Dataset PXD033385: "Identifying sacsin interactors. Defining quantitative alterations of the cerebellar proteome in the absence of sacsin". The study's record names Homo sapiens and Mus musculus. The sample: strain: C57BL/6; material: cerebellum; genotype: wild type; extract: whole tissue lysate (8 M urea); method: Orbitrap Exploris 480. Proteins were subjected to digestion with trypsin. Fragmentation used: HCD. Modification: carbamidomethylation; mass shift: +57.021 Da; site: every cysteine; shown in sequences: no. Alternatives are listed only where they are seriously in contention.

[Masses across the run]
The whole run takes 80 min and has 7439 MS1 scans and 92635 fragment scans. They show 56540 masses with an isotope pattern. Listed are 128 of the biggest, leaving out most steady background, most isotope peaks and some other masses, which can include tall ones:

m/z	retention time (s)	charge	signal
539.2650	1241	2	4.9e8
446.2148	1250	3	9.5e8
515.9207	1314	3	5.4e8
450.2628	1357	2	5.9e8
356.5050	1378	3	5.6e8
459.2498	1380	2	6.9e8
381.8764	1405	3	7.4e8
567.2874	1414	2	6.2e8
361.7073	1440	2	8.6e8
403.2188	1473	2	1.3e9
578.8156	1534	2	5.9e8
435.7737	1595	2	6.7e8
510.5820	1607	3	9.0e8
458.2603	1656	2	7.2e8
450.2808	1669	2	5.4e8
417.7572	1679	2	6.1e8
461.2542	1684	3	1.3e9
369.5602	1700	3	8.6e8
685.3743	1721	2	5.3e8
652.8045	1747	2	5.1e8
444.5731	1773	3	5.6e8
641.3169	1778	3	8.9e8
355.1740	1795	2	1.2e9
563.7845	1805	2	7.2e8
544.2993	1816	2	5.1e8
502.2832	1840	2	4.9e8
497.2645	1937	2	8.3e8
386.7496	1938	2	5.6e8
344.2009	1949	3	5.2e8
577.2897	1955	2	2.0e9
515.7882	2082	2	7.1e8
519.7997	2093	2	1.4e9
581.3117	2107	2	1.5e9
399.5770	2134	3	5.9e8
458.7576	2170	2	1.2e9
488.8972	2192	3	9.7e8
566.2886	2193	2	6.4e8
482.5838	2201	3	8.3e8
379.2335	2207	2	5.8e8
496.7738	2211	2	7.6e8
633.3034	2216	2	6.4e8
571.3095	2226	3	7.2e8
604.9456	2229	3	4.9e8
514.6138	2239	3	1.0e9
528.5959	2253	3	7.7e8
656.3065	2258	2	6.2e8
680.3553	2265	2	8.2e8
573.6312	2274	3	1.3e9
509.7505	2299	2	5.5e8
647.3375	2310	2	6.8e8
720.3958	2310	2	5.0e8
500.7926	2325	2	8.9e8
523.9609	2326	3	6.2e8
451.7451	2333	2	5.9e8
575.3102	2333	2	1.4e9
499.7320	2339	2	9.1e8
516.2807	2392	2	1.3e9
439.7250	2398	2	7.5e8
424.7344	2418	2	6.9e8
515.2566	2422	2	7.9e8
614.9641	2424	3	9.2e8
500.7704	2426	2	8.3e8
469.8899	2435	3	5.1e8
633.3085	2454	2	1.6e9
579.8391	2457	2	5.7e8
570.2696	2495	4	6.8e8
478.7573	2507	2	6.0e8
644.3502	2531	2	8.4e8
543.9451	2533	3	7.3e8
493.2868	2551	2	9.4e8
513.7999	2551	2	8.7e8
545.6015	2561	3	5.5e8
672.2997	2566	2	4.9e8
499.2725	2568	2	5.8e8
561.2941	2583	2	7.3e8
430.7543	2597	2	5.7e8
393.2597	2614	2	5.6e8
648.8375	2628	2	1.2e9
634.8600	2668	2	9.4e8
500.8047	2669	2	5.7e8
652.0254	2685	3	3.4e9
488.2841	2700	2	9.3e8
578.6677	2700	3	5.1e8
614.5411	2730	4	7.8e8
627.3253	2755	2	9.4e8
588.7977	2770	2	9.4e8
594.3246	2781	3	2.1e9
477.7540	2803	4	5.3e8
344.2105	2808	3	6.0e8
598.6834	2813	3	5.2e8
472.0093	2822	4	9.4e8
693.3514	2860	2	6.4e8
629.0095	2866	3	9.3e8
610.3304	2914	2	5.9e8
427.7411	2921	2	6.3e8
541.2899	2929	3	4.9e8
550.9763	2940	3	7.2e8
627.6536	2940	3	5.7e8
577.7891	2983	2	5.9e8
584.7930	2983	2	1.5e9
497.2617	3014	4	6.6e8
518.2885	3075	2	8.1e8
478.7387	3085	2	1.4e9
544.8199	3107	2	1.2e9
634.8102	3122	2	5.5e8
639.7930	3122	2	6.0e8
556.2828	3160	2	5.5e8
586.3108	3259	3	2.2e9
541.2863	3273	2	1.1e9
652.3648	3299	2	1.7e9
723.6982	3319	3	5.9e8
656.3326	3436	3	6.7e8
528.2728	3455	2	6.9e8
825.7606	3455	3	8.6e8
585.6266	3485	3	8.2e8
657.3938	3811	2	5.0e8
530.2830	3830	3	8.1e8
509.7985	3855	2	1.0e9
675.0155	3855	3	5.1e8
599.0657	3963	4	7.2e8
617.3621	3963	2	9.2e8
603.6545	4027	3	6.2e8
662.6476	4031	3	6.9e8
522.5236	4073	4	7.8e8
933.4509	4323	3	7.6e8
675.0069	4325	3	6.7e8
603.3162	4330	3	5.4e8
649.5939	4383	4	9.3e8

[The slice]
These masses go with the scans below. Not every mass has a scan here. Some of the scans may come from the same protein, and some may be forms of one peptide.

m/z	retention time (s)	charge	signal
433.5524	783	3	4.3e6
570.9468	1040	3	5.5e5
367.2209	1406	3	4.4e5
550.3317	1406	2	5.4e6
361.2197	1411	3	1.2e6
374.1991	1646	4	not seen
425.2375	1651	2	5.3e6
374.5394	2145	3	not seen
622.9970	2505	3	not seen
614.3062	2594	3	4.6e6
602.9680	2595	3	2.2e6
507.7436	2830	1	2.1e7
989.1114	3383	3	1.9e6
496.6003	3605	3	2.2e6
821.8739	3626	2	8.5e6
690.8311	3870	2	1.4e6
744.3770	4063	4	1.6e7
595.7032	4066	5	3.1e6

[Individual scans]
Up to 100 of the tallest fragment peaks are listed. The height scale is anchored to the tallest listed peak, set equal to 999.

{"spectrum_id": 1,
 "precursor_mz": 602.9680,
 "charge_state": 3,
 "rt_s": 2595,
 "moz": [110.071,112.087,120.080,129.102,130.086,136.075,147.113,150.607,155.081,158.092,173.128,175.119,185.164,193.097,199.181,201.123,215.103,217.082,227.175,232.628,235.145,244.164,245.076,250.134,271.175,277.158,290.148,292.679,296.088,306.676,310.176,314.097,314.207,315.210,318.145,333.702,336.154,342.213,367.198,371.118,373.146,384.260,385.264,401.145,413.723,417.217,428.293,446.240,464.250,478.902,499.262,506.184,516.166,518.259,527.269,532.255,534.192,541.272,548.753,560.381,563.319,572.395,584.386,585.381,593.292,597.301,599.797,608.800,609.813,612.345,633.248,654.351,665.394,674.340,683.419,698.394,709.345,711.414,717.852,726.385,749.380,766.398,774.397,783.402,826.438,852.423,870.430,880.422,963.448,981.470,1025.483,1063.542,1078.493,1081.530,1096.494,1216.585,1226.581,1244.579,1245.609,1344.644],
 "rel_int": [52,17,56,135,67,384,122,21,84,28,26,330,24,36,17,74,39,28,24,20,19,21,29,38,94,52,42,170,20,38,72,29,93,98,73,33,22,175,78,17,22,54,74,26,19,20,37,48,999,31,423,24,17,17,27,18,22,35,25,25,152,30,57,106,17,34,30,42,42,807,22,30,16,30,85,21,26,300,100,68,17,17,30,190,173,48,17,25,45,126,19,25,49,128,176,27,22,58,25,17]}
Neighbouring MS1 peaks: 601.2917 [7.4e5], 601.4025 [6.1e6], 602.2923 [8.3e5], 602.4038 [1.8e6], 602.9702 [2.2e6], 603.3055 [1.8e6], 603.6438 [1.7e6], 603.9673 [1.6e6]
Putative peptide: AGRVDLVDE(-18.01)SGYVPGYK [50%] or AGRVDLVDES(-18.01)GYVPGYK [40%]
The fragments leave the site open.
From: Tubulin polymerization-promoting protein (Tppp, Q7TQD2)
Labelled peaks (best match):
112.087 → Imm-R-NH3
129.102 → y1-H2O
130.086 → y1-NH3
136.075 → Imm-Y
147.113 → y1
155.081 → int. PG
215.103 → int. VD
232.628 → y4^2
250.134 → b5^2
296.088 → int. DE(-18.01)S-H2O
306.676 → b6^2
310.176 → y2
314.097 → int. DE(-18.01)S
318.145 → int. PGY
367.198 → y3
371.118 → int. DE(-18.01)SG
413.723 → b8^2
446.240 → y4-H2O
464.250 → y4
499.262 → b5
532.255 → b11-H2O^2
541.272 → b11^2
548.753 → y10^2
563.319 → y5
597.301 → parent-NH3^3
612.345 → b6
683.419 → a7
709.345 → y6-NH3
711.414 → b7
726.385 → y6
783.402 → y7
826.438 → b8
852.423 → y8-H2O
870.430 → y8
963.448 → y9-H2O
981.470 → y9
1078.493 → y10-H2O
1081.530 → b11
1096.494 → y10
1226.581 → b12-H2O
1244.579 → b12

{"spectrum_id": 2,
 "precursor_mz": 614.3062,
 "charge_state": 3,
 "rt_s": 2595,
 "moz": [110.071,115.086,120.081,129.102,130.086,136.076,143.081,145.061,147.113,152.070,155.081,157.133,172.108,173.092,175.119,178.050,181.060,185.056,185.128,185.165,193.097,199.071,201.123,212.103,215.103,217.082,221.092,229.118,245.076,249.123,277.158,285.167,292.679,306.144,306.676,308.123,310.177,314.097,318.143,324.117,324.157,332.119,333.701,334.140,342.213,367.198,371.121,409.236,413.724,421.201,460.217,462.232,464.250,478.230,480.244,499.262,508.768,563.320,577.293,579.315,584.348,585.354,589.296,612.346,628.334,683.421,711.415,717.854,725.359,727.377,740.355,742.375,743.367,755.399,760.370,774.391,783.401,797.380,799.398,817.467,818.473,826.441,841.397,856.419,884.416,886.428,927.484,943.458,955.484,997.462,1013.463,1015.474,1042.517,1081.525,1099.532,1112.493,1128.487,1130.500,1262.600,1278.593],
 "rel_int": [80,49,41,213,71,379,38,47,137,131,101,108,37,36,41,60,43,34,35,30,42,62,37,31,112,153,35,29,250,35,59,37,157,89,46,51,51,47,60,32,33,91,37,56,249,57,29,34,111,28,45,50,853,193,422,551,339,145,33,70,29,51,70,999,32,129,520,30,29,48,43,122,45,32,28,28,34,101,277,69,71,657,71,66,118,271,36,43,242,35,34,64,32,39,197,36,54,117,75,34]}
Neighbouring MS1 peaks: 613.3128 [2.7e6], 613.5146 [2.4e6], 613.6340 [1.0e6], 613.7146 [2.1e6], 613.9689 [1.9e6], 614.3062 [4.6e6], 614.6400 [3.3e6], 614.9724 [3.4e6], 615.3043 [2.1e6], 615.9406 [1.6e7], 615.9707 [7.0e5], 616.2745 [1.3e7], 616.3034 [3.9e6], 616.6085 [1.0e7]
Putative peptide: AGRVDLVDESGYVP(+15.99)GYK [75%]
From: Tubulin polymerization-promoting protein (Tppp, Q7TQD2), if the peptide is right
Labelled peaks:
129.102 → y1-H2O
130.086 → y1-NH3
136.076 → Imm-Y
145.061 → int. SG
147.113 → y1
193.097 → int. GY-CO
199.071 → int. ES-H2O
201.123 → int. DL-CO
215.103 → int. VD
217.082 → int. ES
221.092 → int. GY
229.118 → int. DL
245.076 → int. DE
285.167 → b3
306.676 → b6^2
308.123 → int. SGY
310.177 → y2
334.140 → int. P(+15.99)GY
367.198 → y3
413.724 → b8^2
462.232 → y4-H2O
480.244 → y4
499.262 → b5
579.315 → y5
584.348 → a6
612.346 → b6
683.421 → a7
711.415 → b7
742.375 → y6
799.398 → y7
826.441 → b8
886.428 → y8
927.484 → a9
955.484 → b9
997.462 → y9-H2O
1015.474 → y9
1042.517 → b10
1081.525 → b11-H2O
1099.532 → b11
1112.493 → y10-H2O
1130.500 → y10
1262.600 → b12

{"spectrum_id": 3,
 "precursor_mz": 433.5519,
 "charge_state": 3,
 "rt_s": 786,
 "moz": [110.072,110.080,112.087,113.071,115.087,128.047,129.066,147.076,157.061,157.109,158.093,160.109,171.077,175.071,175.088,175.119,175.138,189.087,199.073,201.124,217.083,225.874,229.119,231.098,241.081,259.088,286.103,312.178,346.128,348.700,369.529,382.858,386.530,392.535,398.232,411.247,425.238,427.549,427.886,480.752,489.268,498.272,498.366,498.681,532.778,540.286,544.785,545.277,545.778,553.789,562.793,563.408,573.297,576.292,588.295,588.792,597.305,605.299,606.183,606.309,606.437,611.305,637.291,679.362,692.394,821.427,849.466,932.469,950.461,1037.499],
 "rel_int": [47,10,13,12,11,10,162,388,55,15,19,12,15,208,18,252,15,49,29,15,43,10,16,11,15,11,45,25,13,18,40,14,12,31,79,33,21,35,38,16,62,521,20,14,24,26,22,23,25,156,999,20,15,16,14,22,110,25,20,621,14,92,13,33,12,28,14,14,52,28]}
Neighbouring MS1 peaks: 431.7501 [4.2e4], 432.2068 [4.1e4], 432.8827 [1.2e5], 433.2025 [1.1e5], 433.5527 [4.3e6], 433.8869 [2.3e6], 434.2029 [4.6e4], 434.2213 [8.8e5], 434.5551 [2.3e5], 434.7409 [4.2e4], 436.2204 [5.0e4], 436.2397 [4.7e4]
Putative peptide: SSEEAVREVHR [99%]
From: Tubulin polymerization-promoting protein (Tppp, Q7TQD2)
Labelled peaks:
110.072 → Imm-H
112.087 → Imm-R-NH3
147.076 → a2
157.061 → b2-H2O
157.109 → y1-H2O
158.093 → y1-NH3
175.071 → b2
175.119 → y1
189.087 → int. SE-CO
199.073 → int. SE-H2O
201.124 → int. EV-CO
217.083 → int. SE
229.119 → int. EV
286.103 → b3-H2O
312.178 → y2
348.700 → y5^2
398.232 → y6^2
411.247 → y3
425.238 → y7-NH3^2
427.549 → parent-H2O^3
427.886 → parent-H2O^3 iso1
489.268 → y8-H2O^2
498.272 → y8^2
540.286 → y4
553.789 → y9-H2O^2
562.793 → y9^2
597.305 → y10-H2O^2
606.309 → y10^2
679.362 → y5-NH3
849.466 → y7-NH3

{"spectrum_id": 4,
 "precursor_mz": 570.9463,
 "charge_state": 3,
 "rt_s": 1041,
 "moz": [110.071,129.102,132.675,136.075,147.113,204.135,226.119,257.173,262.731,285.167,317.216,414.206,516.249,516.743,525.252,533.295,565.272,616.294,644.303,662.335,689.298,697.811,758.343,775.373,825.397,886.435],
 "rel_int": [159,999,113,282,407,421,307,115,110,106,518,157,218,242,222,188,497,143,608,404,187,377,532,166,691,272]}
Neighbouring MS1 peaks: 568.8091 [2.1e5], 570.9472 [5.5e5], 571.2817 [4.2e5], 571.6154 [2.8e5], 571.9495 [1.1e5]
Putative peptide: RQETENKYETDLGK [99%]
From: SH3 and multiple ankyrin repeat domains protein 2 (Shank2, Q80Z38)
Labelled peaks:
129.102 → y1-H2O
136.075 → Imm-Y
147.113 → y1
204.135 → y2
257.173 → a2
285.167 → b2
317.216 → y3
414.206 → b3
516.249 → b8-H2O^2
516.743 → b8-NH3^2
525.252 → b8^2
533.295 → y5
565.272 → parent-NH3^3
644.303 → b5
662.335 → y6
689.298 → b11-NH3^2
697.811 → b11^2
758.343 → b6
825.397 → y7
886.435 → b7

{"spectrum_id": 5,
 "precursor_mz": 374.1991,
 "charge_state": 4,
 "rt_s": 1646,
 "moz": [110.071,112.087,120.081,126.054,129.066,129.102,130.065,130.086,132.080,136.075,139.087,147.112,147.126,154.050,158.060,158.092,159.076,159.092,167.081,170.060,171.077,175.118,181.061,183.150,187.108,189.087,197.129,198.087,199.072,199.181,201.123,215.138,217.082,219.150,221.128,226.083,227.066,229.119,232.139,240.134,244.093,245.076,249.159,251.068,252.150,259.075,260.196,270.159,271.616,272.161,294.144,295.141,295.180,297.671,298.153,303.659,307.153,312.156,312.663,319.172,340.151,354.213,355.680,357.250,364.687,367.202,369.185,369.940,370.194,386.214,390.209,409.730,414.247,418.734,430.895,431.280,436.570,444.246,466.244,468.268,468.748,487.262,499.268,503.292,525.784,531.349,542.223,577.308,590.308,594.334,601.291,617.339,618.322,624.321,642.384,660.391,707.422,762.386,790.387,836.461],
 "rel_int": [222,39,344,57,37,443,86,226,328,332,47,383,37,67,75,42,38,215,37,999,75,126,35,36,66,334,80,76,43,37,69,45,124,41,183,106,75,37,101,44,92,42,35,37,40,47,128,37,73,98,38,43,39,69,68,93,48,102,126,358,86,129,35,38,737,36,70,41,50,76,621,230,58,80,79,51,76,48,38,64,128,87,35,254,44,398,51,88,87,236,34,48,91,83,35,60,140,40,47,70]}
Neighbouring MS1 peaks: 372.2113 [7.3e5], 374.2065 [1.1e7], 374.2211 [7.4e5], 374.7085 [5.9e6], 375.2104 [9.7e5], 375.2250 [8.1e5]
Putative peptide: WKEDVELYRQK [99%]
From: Apolipoprotein A-I (Apoa1, Q00623)
Labelled peaks:
112.087 → Imm-R-NH3
129.102 → y1-H2O
130.086 → y1-NH3
136.075 → Imm-Y
147.112 → y1
158.092 → b2^2
159.092 → Imm-W
271.616 → b4-NH3^2
297.671 → y4^2
298.153 → b2-NH3
354.213 → y5^2
369.940 → parent-NH3^4
370.194 → parent-NH3^4 iso1
409.730 → y6-H2O^2
414.247 → y3-NH3
418.734 → y6^2
436.570 → y10^3
468.268 → y7^2
525.784 → y8^2
542.223 → b4-NH3
577.308 → y4-NH3
590.308 → y9^2
594.334 → y4
707.422 → y5
836.461 → y6

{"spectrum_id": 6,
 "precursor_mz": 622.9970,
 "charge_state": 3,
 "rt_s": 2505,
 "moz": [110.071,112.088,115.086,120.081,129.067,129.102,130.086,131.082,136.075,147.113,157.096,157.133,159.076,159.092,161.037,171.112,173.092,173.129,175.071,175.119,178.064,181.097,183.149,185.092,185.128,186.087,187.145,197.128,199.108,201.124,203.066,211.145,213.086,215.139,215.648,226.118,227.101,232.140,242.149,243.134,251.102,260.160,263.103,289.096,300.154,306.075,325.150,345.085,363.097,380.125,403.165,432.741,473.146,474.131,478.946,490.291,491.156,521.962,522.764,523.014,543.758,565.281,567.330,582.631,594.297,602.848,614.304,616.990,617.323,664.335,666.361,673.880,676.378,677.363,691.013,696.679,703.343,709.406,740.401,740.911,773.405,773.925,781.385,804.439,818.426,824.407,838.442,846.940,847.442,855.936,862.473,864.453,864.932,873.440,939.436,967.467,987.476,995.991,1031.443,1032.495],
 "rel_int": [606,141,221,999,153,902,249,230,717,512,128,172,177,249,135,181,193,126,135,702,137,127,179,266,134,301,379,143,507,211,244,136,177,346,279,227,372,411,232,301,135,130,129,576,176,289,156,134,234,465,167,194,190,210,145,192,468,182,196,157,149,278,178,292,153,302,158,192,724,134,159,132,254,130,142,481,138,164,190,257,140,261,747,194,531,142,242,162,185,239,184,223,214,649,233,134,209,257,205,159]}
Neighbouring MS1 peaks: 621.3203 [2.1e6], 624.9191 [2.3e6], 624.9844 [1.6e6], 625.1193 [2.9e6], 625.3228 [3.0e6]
Putative peptide: SSEEAVREVHRLIEGR [90%]
From: Tubulin polymerization-promoting protein (Tppp, Q7TQD2)
Labelled peaks:
110.071 → Imm-H
112.088 → Imm-R-NH3
175.071 → b2
175.119 → y1
181.097 → y3^2
232.140 → y2
490.291 → y8^2
521.962 → y13^3
616.990 → parent-H2O^3
617.323 → parent-NH3^3
673.880 → y11-NH3^2
709.406 → y12-NH3^2
773.925 → y13-NH3^2
818.426 → b14^2
838.442 → y14-NH3^2
846.940 → b15^2
847.442 → b15^2 iso1
987.476 → b9

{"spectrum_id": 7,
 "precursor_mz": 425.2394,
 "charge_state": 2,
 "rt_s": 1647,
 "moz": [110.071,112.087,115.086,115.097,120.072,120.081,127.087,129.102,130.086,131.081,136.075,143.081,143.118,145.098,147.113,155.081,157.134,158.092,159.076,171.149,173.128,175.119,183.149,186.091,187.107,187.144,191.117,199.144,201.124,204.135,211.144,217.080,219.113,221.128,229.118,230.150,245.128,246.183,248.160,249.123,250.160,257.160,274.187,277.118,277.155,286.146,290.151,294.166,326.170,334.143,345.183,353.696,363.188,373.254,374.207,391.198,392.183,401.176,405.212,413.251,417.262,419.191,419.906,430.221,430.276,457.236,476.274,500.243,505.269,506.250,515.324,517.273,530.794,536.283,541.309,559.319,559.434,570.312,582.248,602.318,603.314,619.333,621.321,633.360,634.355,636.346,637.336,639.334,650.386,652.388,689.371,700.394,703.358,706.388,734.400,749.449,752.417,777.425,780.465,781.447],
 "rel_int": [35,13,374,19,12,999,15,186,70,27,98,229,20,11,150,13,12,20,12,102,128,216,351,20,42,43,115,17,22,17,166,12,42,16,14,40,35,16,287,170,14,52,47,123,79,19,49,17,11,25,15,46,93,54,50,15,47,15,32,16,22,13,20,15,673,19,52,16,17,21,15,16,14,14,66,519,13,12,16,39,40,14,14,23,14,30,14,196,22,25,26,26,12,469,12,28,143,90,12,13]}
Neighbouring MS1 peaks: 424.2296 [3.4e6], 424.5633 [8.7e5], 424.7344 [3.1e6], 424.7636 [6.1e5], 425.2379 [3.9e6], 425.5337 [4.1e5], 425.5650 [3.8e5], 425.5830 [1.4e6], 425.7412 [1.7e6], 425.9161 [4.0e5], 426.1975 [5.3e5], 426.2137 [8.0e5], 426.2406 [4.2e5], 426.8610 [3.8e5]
Putative peptide: PLYIDTK [95%]
From: SH3 and multiple ankyrin repeat domains protein 2 (Shank2, Q80Z38)
Labelled peaks:
129.102 → y1-H2O
130.086 → y1-NH3
136.075 → Imm-Y
147.113 → y1
183.149 → a2
211.144 → b2
230.150 → y2-H2O
248.160 → y2
363.188 → y3
374.207 → b3
392.183 → int. YID
476.274 → y4
505.269 → int. LYID
602.318 → b5
621.321 → y5-H2O
639.334 → y5
703.358 → b6
734.400 → y6-H2O
752.417 → y6

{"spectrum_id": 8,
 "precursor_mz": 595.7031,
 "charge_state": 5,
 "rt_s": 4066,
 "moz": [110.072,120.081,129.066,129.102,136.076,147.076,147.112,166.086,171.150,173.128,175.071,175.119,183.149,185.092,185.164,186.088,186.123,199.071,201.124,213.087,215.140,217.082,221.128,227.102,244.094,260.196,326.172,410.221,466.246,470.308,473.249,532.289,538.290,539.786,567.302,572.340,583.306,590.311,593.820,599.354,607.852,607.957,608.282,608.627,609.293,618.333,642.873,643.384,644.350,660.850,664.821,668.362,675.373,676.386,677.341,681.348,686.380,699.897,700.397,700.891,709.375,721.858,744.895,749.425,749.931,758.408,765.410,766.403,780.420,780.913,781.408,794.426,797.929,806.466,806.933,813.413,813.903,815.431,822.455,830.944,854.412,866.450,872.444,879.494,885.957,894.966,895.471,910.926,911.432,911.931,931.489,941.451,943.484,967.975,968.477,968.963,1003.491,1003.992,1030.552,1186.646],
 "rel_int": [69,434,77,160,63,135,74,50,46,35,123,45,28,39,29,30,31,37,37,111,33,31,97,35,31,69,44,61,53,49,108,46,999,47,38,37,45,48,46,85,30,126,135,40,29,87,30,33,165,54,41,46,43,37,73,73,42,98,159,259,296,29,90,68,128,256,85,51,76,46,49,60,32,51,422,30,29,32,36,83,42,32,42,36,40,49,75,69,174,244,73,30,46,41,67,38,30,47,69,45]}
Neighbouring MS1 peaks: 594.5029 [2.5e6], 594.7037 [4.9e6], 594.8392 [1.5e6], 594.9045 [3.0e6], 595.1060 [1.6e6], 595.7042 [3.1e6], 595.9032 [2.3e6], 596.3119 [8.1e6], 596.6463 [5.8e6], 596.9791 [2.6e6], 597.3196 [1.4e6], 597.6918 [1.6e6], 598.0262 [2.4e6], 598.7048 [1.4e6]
Putative peptide: RLSLESEGANEGATAAPELSALEEAFRR [99%]
From: Tubulin polymerization-promoting protein (Tppp, Q7TQD2)
Labelled peaks:
120.081 → Imm-F
175.119 → y1
470.308 → b4
473.249 → y12^3
539.786 → y9^2
599.354 → b5
660.850 → y11^2
668.362 → b6-H2O
686.380 → b6
709.375 → y12^2
744.895 → y13^2
780.420 → y14^2
815.431 → b7
830.944 → y15^2
866.450 → y16^2
872.444 → b8
885.957 → y17-H2O^2
894.966 → y17^2
895.471 → y17^2 iso1
943.484 → b9
Probable second peptide in the scan: SSPDLTGVVHIYEELK (3+), giving y1 147.112, b2 175.071, y2 260.196, y5 681.348, y6 794.426, y7 931.489, y8 1030.552, y10 1186.646

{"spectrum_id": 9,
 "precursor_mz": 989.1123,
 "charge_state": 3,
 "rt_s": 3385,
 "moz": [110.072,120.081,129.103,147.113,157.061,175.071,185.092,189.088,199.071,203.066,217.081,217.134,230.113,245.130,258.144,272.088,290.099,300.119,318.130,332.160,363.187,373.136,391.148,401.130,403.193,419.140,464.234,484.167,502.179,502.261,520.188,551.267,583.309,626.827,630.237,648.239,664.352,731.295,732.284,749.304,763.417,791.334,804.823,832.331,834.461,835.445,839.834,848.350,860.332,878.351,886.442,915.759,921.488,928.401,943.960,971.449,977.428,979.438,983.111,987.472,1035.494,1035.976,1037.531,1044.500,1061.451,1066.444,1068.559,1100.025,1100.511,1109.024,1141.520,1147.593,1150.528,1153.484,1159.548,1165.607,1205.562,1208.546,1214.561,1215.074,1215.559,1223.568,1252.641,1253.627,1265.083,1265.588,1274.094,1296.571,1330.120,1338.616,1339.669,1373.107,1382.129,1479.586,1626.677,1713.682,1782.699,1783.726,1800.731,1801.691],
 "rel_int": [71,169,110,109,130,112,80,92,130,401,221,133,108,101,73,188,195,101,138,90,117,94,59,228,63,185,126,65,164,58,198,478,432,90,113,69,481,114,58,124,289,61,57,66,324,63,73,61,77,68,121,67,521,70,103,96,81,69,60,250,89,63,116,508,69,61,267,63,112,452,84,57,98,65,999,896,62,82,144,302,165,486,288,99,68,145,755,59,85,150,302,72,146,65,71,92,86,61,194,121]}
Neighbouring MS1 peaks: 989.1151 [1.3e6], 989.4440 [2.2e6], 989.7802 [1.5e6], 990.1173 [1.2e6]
Putative peptide: SDSETQTENSDREFSSPFSAVISTSEK [99%]
From: Inositol polyphosphate 1-phosphatase (Inpp1, P49442)
Labelled peaks:
120.081 → Imm-F
129.103 → y1-H2O
147.113 → y1
175.071 → a2
185.092 → int. SP
189.088 → int. ST
199.071 → int. SE-H2O
203.066 → b2
217.081 → int. SE
217.134 → int. PF-CO
230.113 → int. TQ
245.130 → int. PF
258.144 → y2-H2O
272.088 → b3-H2O
290.099 → b3
300.119 → int. SET-H2O
318.130 → int. SET
332.160 → int. SPF
363.187 → y3
391.148 → a4
401.130 → b4-H2O
419.140 → b4
464.234 → y4
502.179 → b5-H2O
520.188 → b5
551.267 → y5
583.309 → y11^2
626.827 → y12^2
630.237 → b6-H2O
648.239 → b6
664.352 → y6
731.295 → b7-H2O
749.304 → b7
763.417 → y7
804.823 → b14-H2O^2
834.461 → y8
848.350 → b15-H2O^2
860.332 → b8-H2O
878.351 → b8
886.442 → y16^2
921.488 → y9
943.960 → y17^2
983.111 → parent-H2O^3
987.472 → y18^2
1035.494 → y19-H2O^2
1035.976 → y19-NH3^2
1044.500 → y19^2
1066.444 → b19^2
1068.559 → y10
1100.025 → y20-H2O^2
1100.511 → y20-NH3^2
1109.024 → y20^2
1147.593 → y11-H2O
1150.528 → y21-H2O^2
1159.548 → y21^2
1165.607 → y11
1214.561 → y22-H2O^2
1215.074 → y22-NH3^2
1223.568 → y22^2
1252.641 → y12
1265.083 → y23-H2O^2
1265.588 → y23-NH3^2
1274.094 → y23^2
1330.120 → y24-NH3^2
1338.616 → y24^2
1339.669 → y13
1373.107 → y25-H2O^2
1382.129 → y25^2
1479.586 → b13
1713.682 → b15
1782.699 → b16-H2O
1800.731 → b16

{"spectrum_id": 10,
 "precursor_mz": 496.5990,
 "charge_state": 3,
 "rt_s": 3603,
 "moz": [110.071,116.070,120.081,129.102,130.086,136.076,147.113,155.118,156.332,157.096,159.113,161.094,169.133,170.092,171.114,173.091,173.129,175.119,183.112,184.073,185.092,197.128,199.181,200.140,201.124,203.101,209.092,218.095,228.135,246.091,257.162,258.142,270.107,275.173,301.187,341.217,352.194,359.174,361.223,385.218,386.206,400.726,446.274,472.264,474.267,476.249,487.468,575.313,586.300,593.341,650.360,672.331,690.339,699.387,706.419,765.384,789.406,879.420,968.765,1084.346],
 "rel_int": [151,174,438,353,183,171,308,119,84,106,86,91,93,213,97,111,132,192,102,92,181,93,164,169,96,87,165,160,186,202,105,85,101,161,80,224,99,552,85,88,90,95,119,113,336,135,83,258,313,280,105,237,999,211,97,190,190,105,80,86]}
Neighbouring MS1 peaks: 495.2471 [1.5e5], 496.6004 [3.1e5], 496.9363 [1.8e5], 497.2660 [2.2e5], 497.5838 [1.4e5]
Putative peptide: NMLINIVDTAQQK [99%]
From: SH3 and multiple ankyrin repeat domains protein 2 (Shank2, Q80Z38)
Labelled peaks:
129.102 → y1-H2O
130.086 → y1-NH3
147.113 → y1
173.091 → int. TA
200.140 → int. IN-CO
218.095 → a2
228.135 → int. IN
246.091 → b2
257.162 → y2-H2O
258.142 → y2-NH3
275.173 → y2
341.217 → int. LIN
359.174 → b3
385.218 → y3-H2O
386.206 → y3-NH3
472.264 → b4
474.267 → y4
575.313 → y5
586.300 → b5
672.331 → y6-H2O
690.339 → y6
699.387 → b6
789.406 → y7

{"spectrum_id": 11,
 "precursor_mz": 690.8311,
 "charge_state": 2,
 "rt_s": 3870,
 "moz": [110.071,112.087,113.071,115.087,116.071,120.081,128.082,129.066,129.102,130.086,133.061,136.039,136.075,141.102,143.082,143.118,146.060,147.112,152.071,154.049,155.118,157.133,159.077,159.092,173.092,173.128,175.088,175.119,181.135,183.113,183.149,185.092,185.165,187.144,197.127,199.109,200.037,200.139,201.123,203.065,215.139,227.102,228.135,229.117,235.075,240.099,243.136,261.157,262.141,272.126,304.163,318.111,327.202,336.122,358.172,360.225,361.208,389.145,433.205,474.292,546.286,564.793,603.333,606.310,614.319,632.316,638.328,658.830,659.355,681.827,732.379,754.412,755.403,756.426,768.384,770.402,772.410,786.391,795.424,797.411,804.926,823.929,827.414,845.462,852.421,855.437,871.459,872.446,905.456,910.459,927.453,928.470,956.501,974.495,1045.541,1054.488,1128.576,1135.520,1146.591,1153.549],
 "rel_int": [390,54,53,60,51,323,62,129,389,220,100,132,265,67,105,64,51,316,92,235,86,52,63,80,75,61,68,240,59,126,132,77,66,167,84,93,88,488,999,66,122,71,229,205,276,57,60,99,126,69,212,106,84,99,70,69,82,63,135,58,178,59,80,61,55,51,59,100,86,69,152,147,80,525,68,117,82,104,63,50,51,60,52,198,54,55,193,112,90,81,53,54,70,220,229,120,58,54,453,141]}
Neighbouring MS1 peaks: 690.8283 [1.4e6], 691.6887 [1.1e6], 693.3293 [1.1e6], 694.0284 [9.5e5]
Putative peptide: SM(+15.99)TAELEELVDK [99%]
From: a variant or close relative of SH3 and multiple ankyrin repeat domains protein 2 (Shank2, Q80Z38)
Labelled peaks:
129.102 → y1-H2O
130.086 → y1-NH3
147.112 → y1
235.075 → b2
262.141 → y2
272.126 → b3-CH4SO
318.111 → b3-H2O
336.122 → b3
361.208 → y3
389.145 → b4-H2O
474.292 → y4
564.793 → y10-H2O^2
603.333 → y5
658.830 → parent-CH4SO^2
681.827 → parent-H2O^2
732.379 → y6
845.462 → y7
956.501 → y8-H2O
974.495 → y8
1045.541 → y9
1128.576 → y10-H2O
1146.591 → y10

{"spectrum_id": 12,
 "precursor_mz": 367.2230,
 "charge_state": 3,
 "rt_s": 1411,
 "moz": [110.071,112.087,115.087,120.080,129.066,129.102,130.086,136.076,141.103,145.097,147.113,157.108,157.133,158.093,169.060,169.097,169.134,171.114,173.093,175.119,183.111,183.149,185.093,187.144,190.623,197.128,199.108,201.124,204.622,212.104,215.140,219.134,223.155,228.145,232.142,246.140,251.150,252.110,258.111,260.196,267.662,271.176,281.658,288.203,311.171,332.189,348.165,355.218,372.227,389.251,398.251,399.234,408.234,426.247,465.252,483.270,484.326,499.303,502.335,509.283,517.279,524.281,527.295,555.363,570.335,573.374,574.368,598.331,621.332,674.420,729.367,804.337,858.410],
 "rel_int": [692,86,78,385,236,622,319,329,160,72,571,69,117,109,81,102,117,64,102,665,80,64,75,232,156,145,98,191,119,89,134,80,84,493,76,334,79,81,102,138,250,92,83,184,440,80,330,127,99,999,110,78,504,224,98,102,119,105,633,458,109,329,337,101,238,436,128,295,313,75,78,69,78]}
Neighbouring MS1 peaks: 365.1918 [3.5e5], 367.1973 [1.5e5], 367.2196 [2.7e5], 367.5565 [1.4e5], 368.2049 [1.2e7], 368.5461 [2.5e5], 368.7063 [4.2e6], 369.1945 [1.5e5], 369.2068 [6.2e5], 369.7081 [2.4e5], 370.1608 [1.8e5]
Putative peptide: RAPTTALTLR [99%]
From: SH3 and multiple ankyrin repeat domains protein 2 (Shank2, Q80Z38)
Labelled peaks:
112.087 → Imm-R-NH3
157.108 → y1-H2O
158.093 → y1-NH3
175.119 → y1
204.622 → b4-H2O^2
228.145 → b2
271.176 → y2-NH3
288.203 → y2
372.227 → y3-NH3
389.251 → y3
398.251 → a4
408.234 → b4-H2O
426.247 → b4
484.326 → y4-H2O
499.303 → a5
502.335 → y4
509.283 → b5-H2O
527.295 → b5
555.363 → y5-H2O
570.335 → a6
573.374 → y5
598.331 → b6
674.420 → y6

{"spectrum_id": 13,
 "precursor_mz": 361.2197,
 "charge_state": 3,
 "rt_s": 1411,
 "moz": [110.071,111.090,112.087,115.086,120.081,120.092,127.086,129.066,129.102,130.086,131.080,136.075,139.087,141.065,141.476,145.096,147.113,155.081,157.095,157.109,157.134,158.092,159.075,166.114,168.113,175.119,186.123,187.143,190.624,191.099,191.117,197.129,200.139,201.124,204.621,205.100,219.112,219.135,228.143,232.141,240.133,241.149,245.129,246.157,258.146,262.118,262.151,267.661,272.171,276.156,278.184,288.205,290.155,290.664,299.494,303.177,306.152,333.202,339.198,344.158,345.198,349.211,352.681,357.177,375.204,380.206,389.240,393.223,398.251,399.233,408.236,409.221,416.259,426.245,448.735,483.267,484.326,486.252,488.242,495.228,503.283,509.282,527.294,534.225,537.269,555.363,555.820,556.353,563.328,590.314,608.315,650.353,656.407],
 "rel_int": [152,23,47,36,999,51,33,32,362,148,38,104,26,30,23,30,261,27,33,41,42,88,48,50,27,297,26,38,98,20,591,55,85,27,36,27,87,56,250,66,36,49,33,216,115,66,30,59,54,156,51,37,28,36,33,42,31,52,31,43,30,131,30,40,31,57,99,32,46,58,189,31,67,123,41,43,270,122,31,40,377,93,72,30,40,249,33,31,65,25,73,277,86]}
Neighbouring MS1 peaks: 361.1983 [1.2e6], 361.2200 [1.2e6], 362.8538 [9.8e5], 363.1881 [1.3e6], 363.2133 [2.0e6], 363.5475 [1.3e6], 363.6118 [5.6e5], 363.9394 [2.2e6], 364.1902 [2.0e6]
Relative to scan 12, this peptide measures about 18.01 Da lighter. Recurring here: scan 12's b2, b4, b5, y1 and y2. Shifted by that mass: that scan's y4 to 484.326, y5 to 555.363, y6 to 656.407.
Putative peptide: RAPTTALT(-18.01)LR [90%]
From: SH3 and multiple ankyrin repeat domains protein 2 (Shank2, Q80Z38)
Labelled peaks:
112.087 → Imm-R-NH3
157.109 → y1-H2O
158.092 → y1-NH3
175.119 → y1
186.123 → y3^2
204.621 → b4-H2O^2
228.143 → b2
278.184 → y5^2
288.205 → y2
290.664 → b6-H2O^2
398.251 → a4
408.236 → b4-H2O
409.221 → b4-NH3
426.245 → b4
484.326 → y4
509.282 → b5-H2O
527.294 → b5
555.363 → y5
656.407 → y6

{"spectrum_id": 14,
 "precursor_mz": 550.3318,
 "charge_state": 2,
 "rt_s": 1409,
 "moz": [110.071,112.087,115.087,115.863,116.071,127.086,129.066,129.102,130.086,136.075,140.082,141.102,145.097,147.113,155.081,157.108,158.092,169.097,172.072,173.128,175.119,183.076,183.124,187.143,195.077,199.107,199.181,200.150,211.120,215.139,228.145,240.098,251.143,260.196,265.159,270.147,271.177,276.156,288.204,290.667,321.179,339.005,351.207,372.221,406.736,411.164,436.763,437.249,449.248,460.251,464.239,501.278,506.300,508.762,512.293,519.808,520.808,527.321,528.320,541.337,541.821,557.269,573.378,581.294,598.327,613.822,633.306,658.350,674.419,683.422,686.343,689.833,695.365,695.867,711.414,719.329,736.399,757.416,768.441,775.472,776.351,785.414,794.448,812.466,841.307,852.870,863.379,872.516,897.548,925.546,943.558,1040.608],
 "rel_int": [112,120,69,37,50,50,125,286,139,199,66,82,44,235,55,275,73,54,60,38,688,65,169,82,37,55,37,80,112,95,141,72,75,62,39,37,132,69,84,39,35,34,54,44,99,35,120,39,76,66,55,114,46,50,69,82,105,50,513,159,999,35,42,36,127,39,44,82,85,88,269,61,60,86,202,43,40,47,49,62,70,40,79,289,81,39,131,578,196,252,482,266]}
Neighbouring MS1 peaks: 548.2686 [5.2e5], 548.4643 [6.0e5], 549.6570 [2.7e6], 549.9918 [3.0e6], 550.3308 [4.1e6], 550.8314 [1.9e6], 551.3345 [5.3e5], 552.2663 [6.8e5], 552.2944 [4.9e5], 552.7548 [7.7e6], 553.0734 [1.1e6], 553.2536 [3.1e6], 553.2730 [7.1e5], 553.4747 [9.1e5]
The same neutral mass as scan 12, in a different charge state and at about the same time. Recurring here: that scan's b2, b6, y1, y2, y5 and y6.
Putative peptide: RAPTTALTLR [99%]
From: SH3 and multiple ankyrin repeat domains protein 2 (Shank2, Q80Z38)
Labelled peaks:
112.087 → Imm-R-NH3
141.102 → int. AP-CO
157.108 → y1-H2O
158.092 → y1-NH3
169.097 → int. AP
175.119 → y1
187.143 → int. LT-CO
199.107 → int. PT
200.150 → a2
211.120 → b2-NH3
215.139 → int. LT
228.145 → b2
271.177 → y2-NH3
288.204 → y2
290.667 → b6-H2O^2
372.221 → y3-NH3
406.736 → b8^2
436.763 → y8^2
541.821 → parent-NH3^2
573.378 → y5
598.327 → b6
674.419 → y6
683.422 → a7
711.414 → b7
775.472 → y7
794.448 → b8-H2O
812.466 → b8
872.516 → y8
897.548 → a9
925.546 → b9
943.558 → y9

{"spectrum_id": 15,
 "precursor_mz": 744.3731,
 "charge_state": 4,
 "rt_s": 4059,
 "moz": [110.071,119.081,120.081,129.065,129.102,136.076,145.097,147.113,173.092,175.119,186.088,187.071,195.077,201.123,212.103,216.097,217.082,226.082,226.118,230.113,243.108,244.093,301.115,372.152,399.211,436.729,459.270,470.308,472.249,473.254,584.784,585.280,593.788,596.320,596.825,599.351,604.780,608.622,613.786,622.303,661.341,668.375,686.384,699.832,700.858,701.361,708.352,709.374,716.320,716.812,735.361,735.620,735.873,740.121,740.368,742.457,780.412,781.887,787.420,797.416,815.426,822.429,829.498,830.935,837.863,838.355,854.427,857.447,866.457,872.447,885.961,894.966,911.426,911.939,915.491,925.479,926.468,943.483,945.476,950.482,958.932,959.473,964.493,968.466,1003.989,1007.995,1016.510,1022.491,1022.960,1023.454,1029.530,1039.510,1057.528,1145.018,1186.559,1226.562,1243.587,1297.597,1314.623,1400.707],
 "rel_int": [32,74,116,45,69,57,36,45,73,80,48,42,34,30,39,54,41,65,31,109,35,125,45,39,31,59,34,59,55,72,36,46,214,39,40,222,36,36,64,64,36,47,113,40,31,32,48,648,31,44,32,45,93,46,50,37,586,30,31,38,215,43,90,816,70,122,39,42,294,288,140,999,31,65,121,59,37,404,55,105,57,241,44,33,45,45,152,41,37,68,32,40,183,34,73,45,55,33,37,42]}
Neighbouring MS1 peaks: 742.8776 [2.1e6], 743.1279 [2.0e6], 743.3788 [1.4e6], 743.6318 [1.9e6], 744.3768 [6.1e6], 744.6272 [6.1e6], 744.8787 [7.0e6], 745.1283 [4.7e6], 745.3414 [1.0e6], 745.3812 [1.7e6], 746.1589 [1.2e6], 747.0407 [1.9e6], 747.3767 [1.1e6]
Same neutral mass as scan 8, at another charge and at about the same time. Recurring here: that scan's b9, y1, y12^2, y12^3, y14^2, y15^2, y16^2 and y17^2.
Putative peptide: RLSLESEGANEGATAAPELSALEEAFRR [99%]
From: Tubulin polymerization-promoting protein (Tppp, Q7TQD2)
Labelled peaks:
120.081 → Imm-F
129.065 → int. GA
145.097 → int. AT-CO
173.092 → int. AT
175.119 → y1
186.088 → int. AN
187.071 → int. EG
201.123 → int. LS
212.103 → int. GAT-H2O
216.097 → int. NE-CO
217.082 → int. ES
226.082 → int. NE-H2O
230.113 → int. GAT
243.108 → int. GAN
244.093 → int. NE
301.115 → int. NEG
372.152 → int. EGAN
399.211 → b7-H2O^2
436.729 → b8^2
470.308 → b4
472.249 → b9^2
473.254 → y12^3
584.784 → b11-H2O^2
585.280 → b11-NH3^2
593.788 → b11^2
599.351 → b5
613.786 → b12-NH3^2
622.303 → b12^2
661.341 → y5-NH3
668.375 → b6-H2O
686.384 → b6
699.832 → b14-NH3^2
700.858 → y12-NH3^2
701.361 → y12-NH3^2 iso1
709.374 → y12^2
740.121 → parent-NH3^4
740.368 → parent-NH3^4 iso1
780.412 → y14^2
797.416 → b7-H2O
815.426 → b7
822.429 → y15-NH3^2
830.935 → y15^2
854.427 → b8-H2O
857.447 → y16-H2O^2
866.457 → y16^2
872.447 → b8
885.961 → y17-H2O^2
894.966 → y17^2
915.491 → a9
925.479 → b9-H2O
926.468 → b9-NH3
943.483 → b9
950.482 → y18-H2O^2
1007.995 → y19-NH3^2
1016.510 → y19^2
1029.530 → a10
1039.510 → b10-H2O
1057.528 → b10
1186.559 → b11
1226.562 → b12-NH3
1243.587 → b12
1297.597 → b13-NH3
1314.623 → b13

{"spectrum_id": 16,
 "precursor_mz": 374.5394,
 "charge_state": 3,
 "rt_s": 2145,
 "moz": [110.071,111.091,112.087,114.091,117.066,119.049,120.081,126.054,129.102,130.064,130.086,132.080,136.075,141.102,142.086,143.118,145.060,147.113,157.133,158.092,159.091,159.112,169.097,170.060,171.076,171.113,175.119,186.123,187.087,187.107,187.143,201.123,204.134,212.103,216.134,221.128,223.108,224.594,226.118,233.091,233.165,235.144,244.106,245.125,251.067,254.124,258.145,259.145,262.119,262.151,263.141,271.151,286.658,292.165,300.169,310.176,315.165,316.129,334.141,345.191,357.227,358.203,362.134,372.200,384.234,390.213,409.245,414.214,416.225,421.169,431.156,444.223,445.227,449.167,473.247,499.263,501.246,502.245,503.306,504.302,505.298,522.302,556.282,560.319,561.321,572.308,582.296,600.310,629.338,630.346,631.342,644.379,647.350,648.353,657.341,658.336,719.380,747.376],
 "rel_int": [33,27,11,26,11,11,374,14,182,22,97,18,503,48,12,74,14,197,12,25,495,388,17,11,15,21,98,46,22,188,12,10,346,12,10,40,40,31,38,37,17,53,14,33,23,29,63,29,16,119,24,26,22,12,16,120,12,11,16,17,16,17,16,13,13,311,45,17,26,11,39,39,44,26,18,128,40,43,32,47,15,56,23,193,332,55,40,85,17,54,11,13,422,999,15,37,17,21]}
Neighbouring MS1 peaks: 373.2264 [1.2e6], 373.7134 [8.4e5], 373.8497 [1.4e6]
Putative peptide: NRLDTFLSR [90%]
From: Inositol polyphosphate 1-phosphatase (Inpp1, P49442)
Labelled peaks:
112.087 → Imm-R-NH3
120.081 → Imm-F
158.092 → y1-NH3
175.119 → y1
245.125 → y2-NH3
254.124 → b2-NH3
262.151 → y2
271.151 → b2
357.227 → y3-H2O
384.234 → b3
499.263 → b4
522.302 → y4
582.296 → b5-H2O
600.310 → b5
719.380 → a6
747.376 → b6

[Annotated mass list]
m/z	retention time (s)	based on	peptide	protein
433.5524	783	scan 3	SSEEAVREVHR	Tppp
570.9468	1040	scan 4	RQETENKYETDLGK	Shank2
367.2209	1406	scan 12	RAPTTALTLR	Shank2
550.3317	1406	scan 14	RAPTTALTLR	Shank2
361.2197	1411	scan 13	RAPTTALT(-18.01)LR	Shank2
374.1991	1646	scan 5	WKEDVELYRQK	Apoa1
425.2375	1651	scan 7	PLYIDTK	Shank2
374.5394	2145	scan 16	NRLDTFLSR	Inpp1
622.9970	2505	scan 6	SSEEAVREVHRLIEGR	Tppp
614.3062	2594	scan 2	AGRVDLVDESGYVP(+15.99)GYK (uncertain)	Tppp, if the peptide is right
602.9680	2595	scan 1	AGRVDLVDE(-18.01)SGYVPGYK (site uncertain)	Tppp
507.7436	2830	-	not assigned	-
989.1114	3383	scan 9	SDSETQTENSDREFSSPFSAVISTSEK	Inpp1
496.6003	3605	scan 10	NMLINIVDTAQQK	Shank2
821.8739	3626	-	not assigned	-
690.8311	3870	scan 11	SM(+15.99)TAELEELVDK	a variant or close relative of Shank2
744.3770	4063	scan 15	RLSLESEGANEGATAAPELSALEEAFRR	Tppp
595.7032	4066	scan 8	RLSLESEGANEGATAAPELSALEEAFRR	Tppp

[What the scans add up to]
- Scans 1, 3, 6, 8 and 15: 4 peptides of Tubulin polymerization-promoting protein (Tppp, Q7TQD2). These scans cover residues 29-56, 131-146 and 189-205 of its 218 residues. Scan 2 may belong here too.
- Scans 4, 7, 10, 11, 12, 13 and 14: 5 peptides of SH3 and multiple ankyrin repeat domains protein 2 (Shank2, Q80Z38) or of its close relatives.
- Scans 9 and 16: 2 peptides of Inositol polyphosphate 1-phosphatase (Inpp1, P49442). These scans cover residues 240-266 and 376-384 of its 396 residues.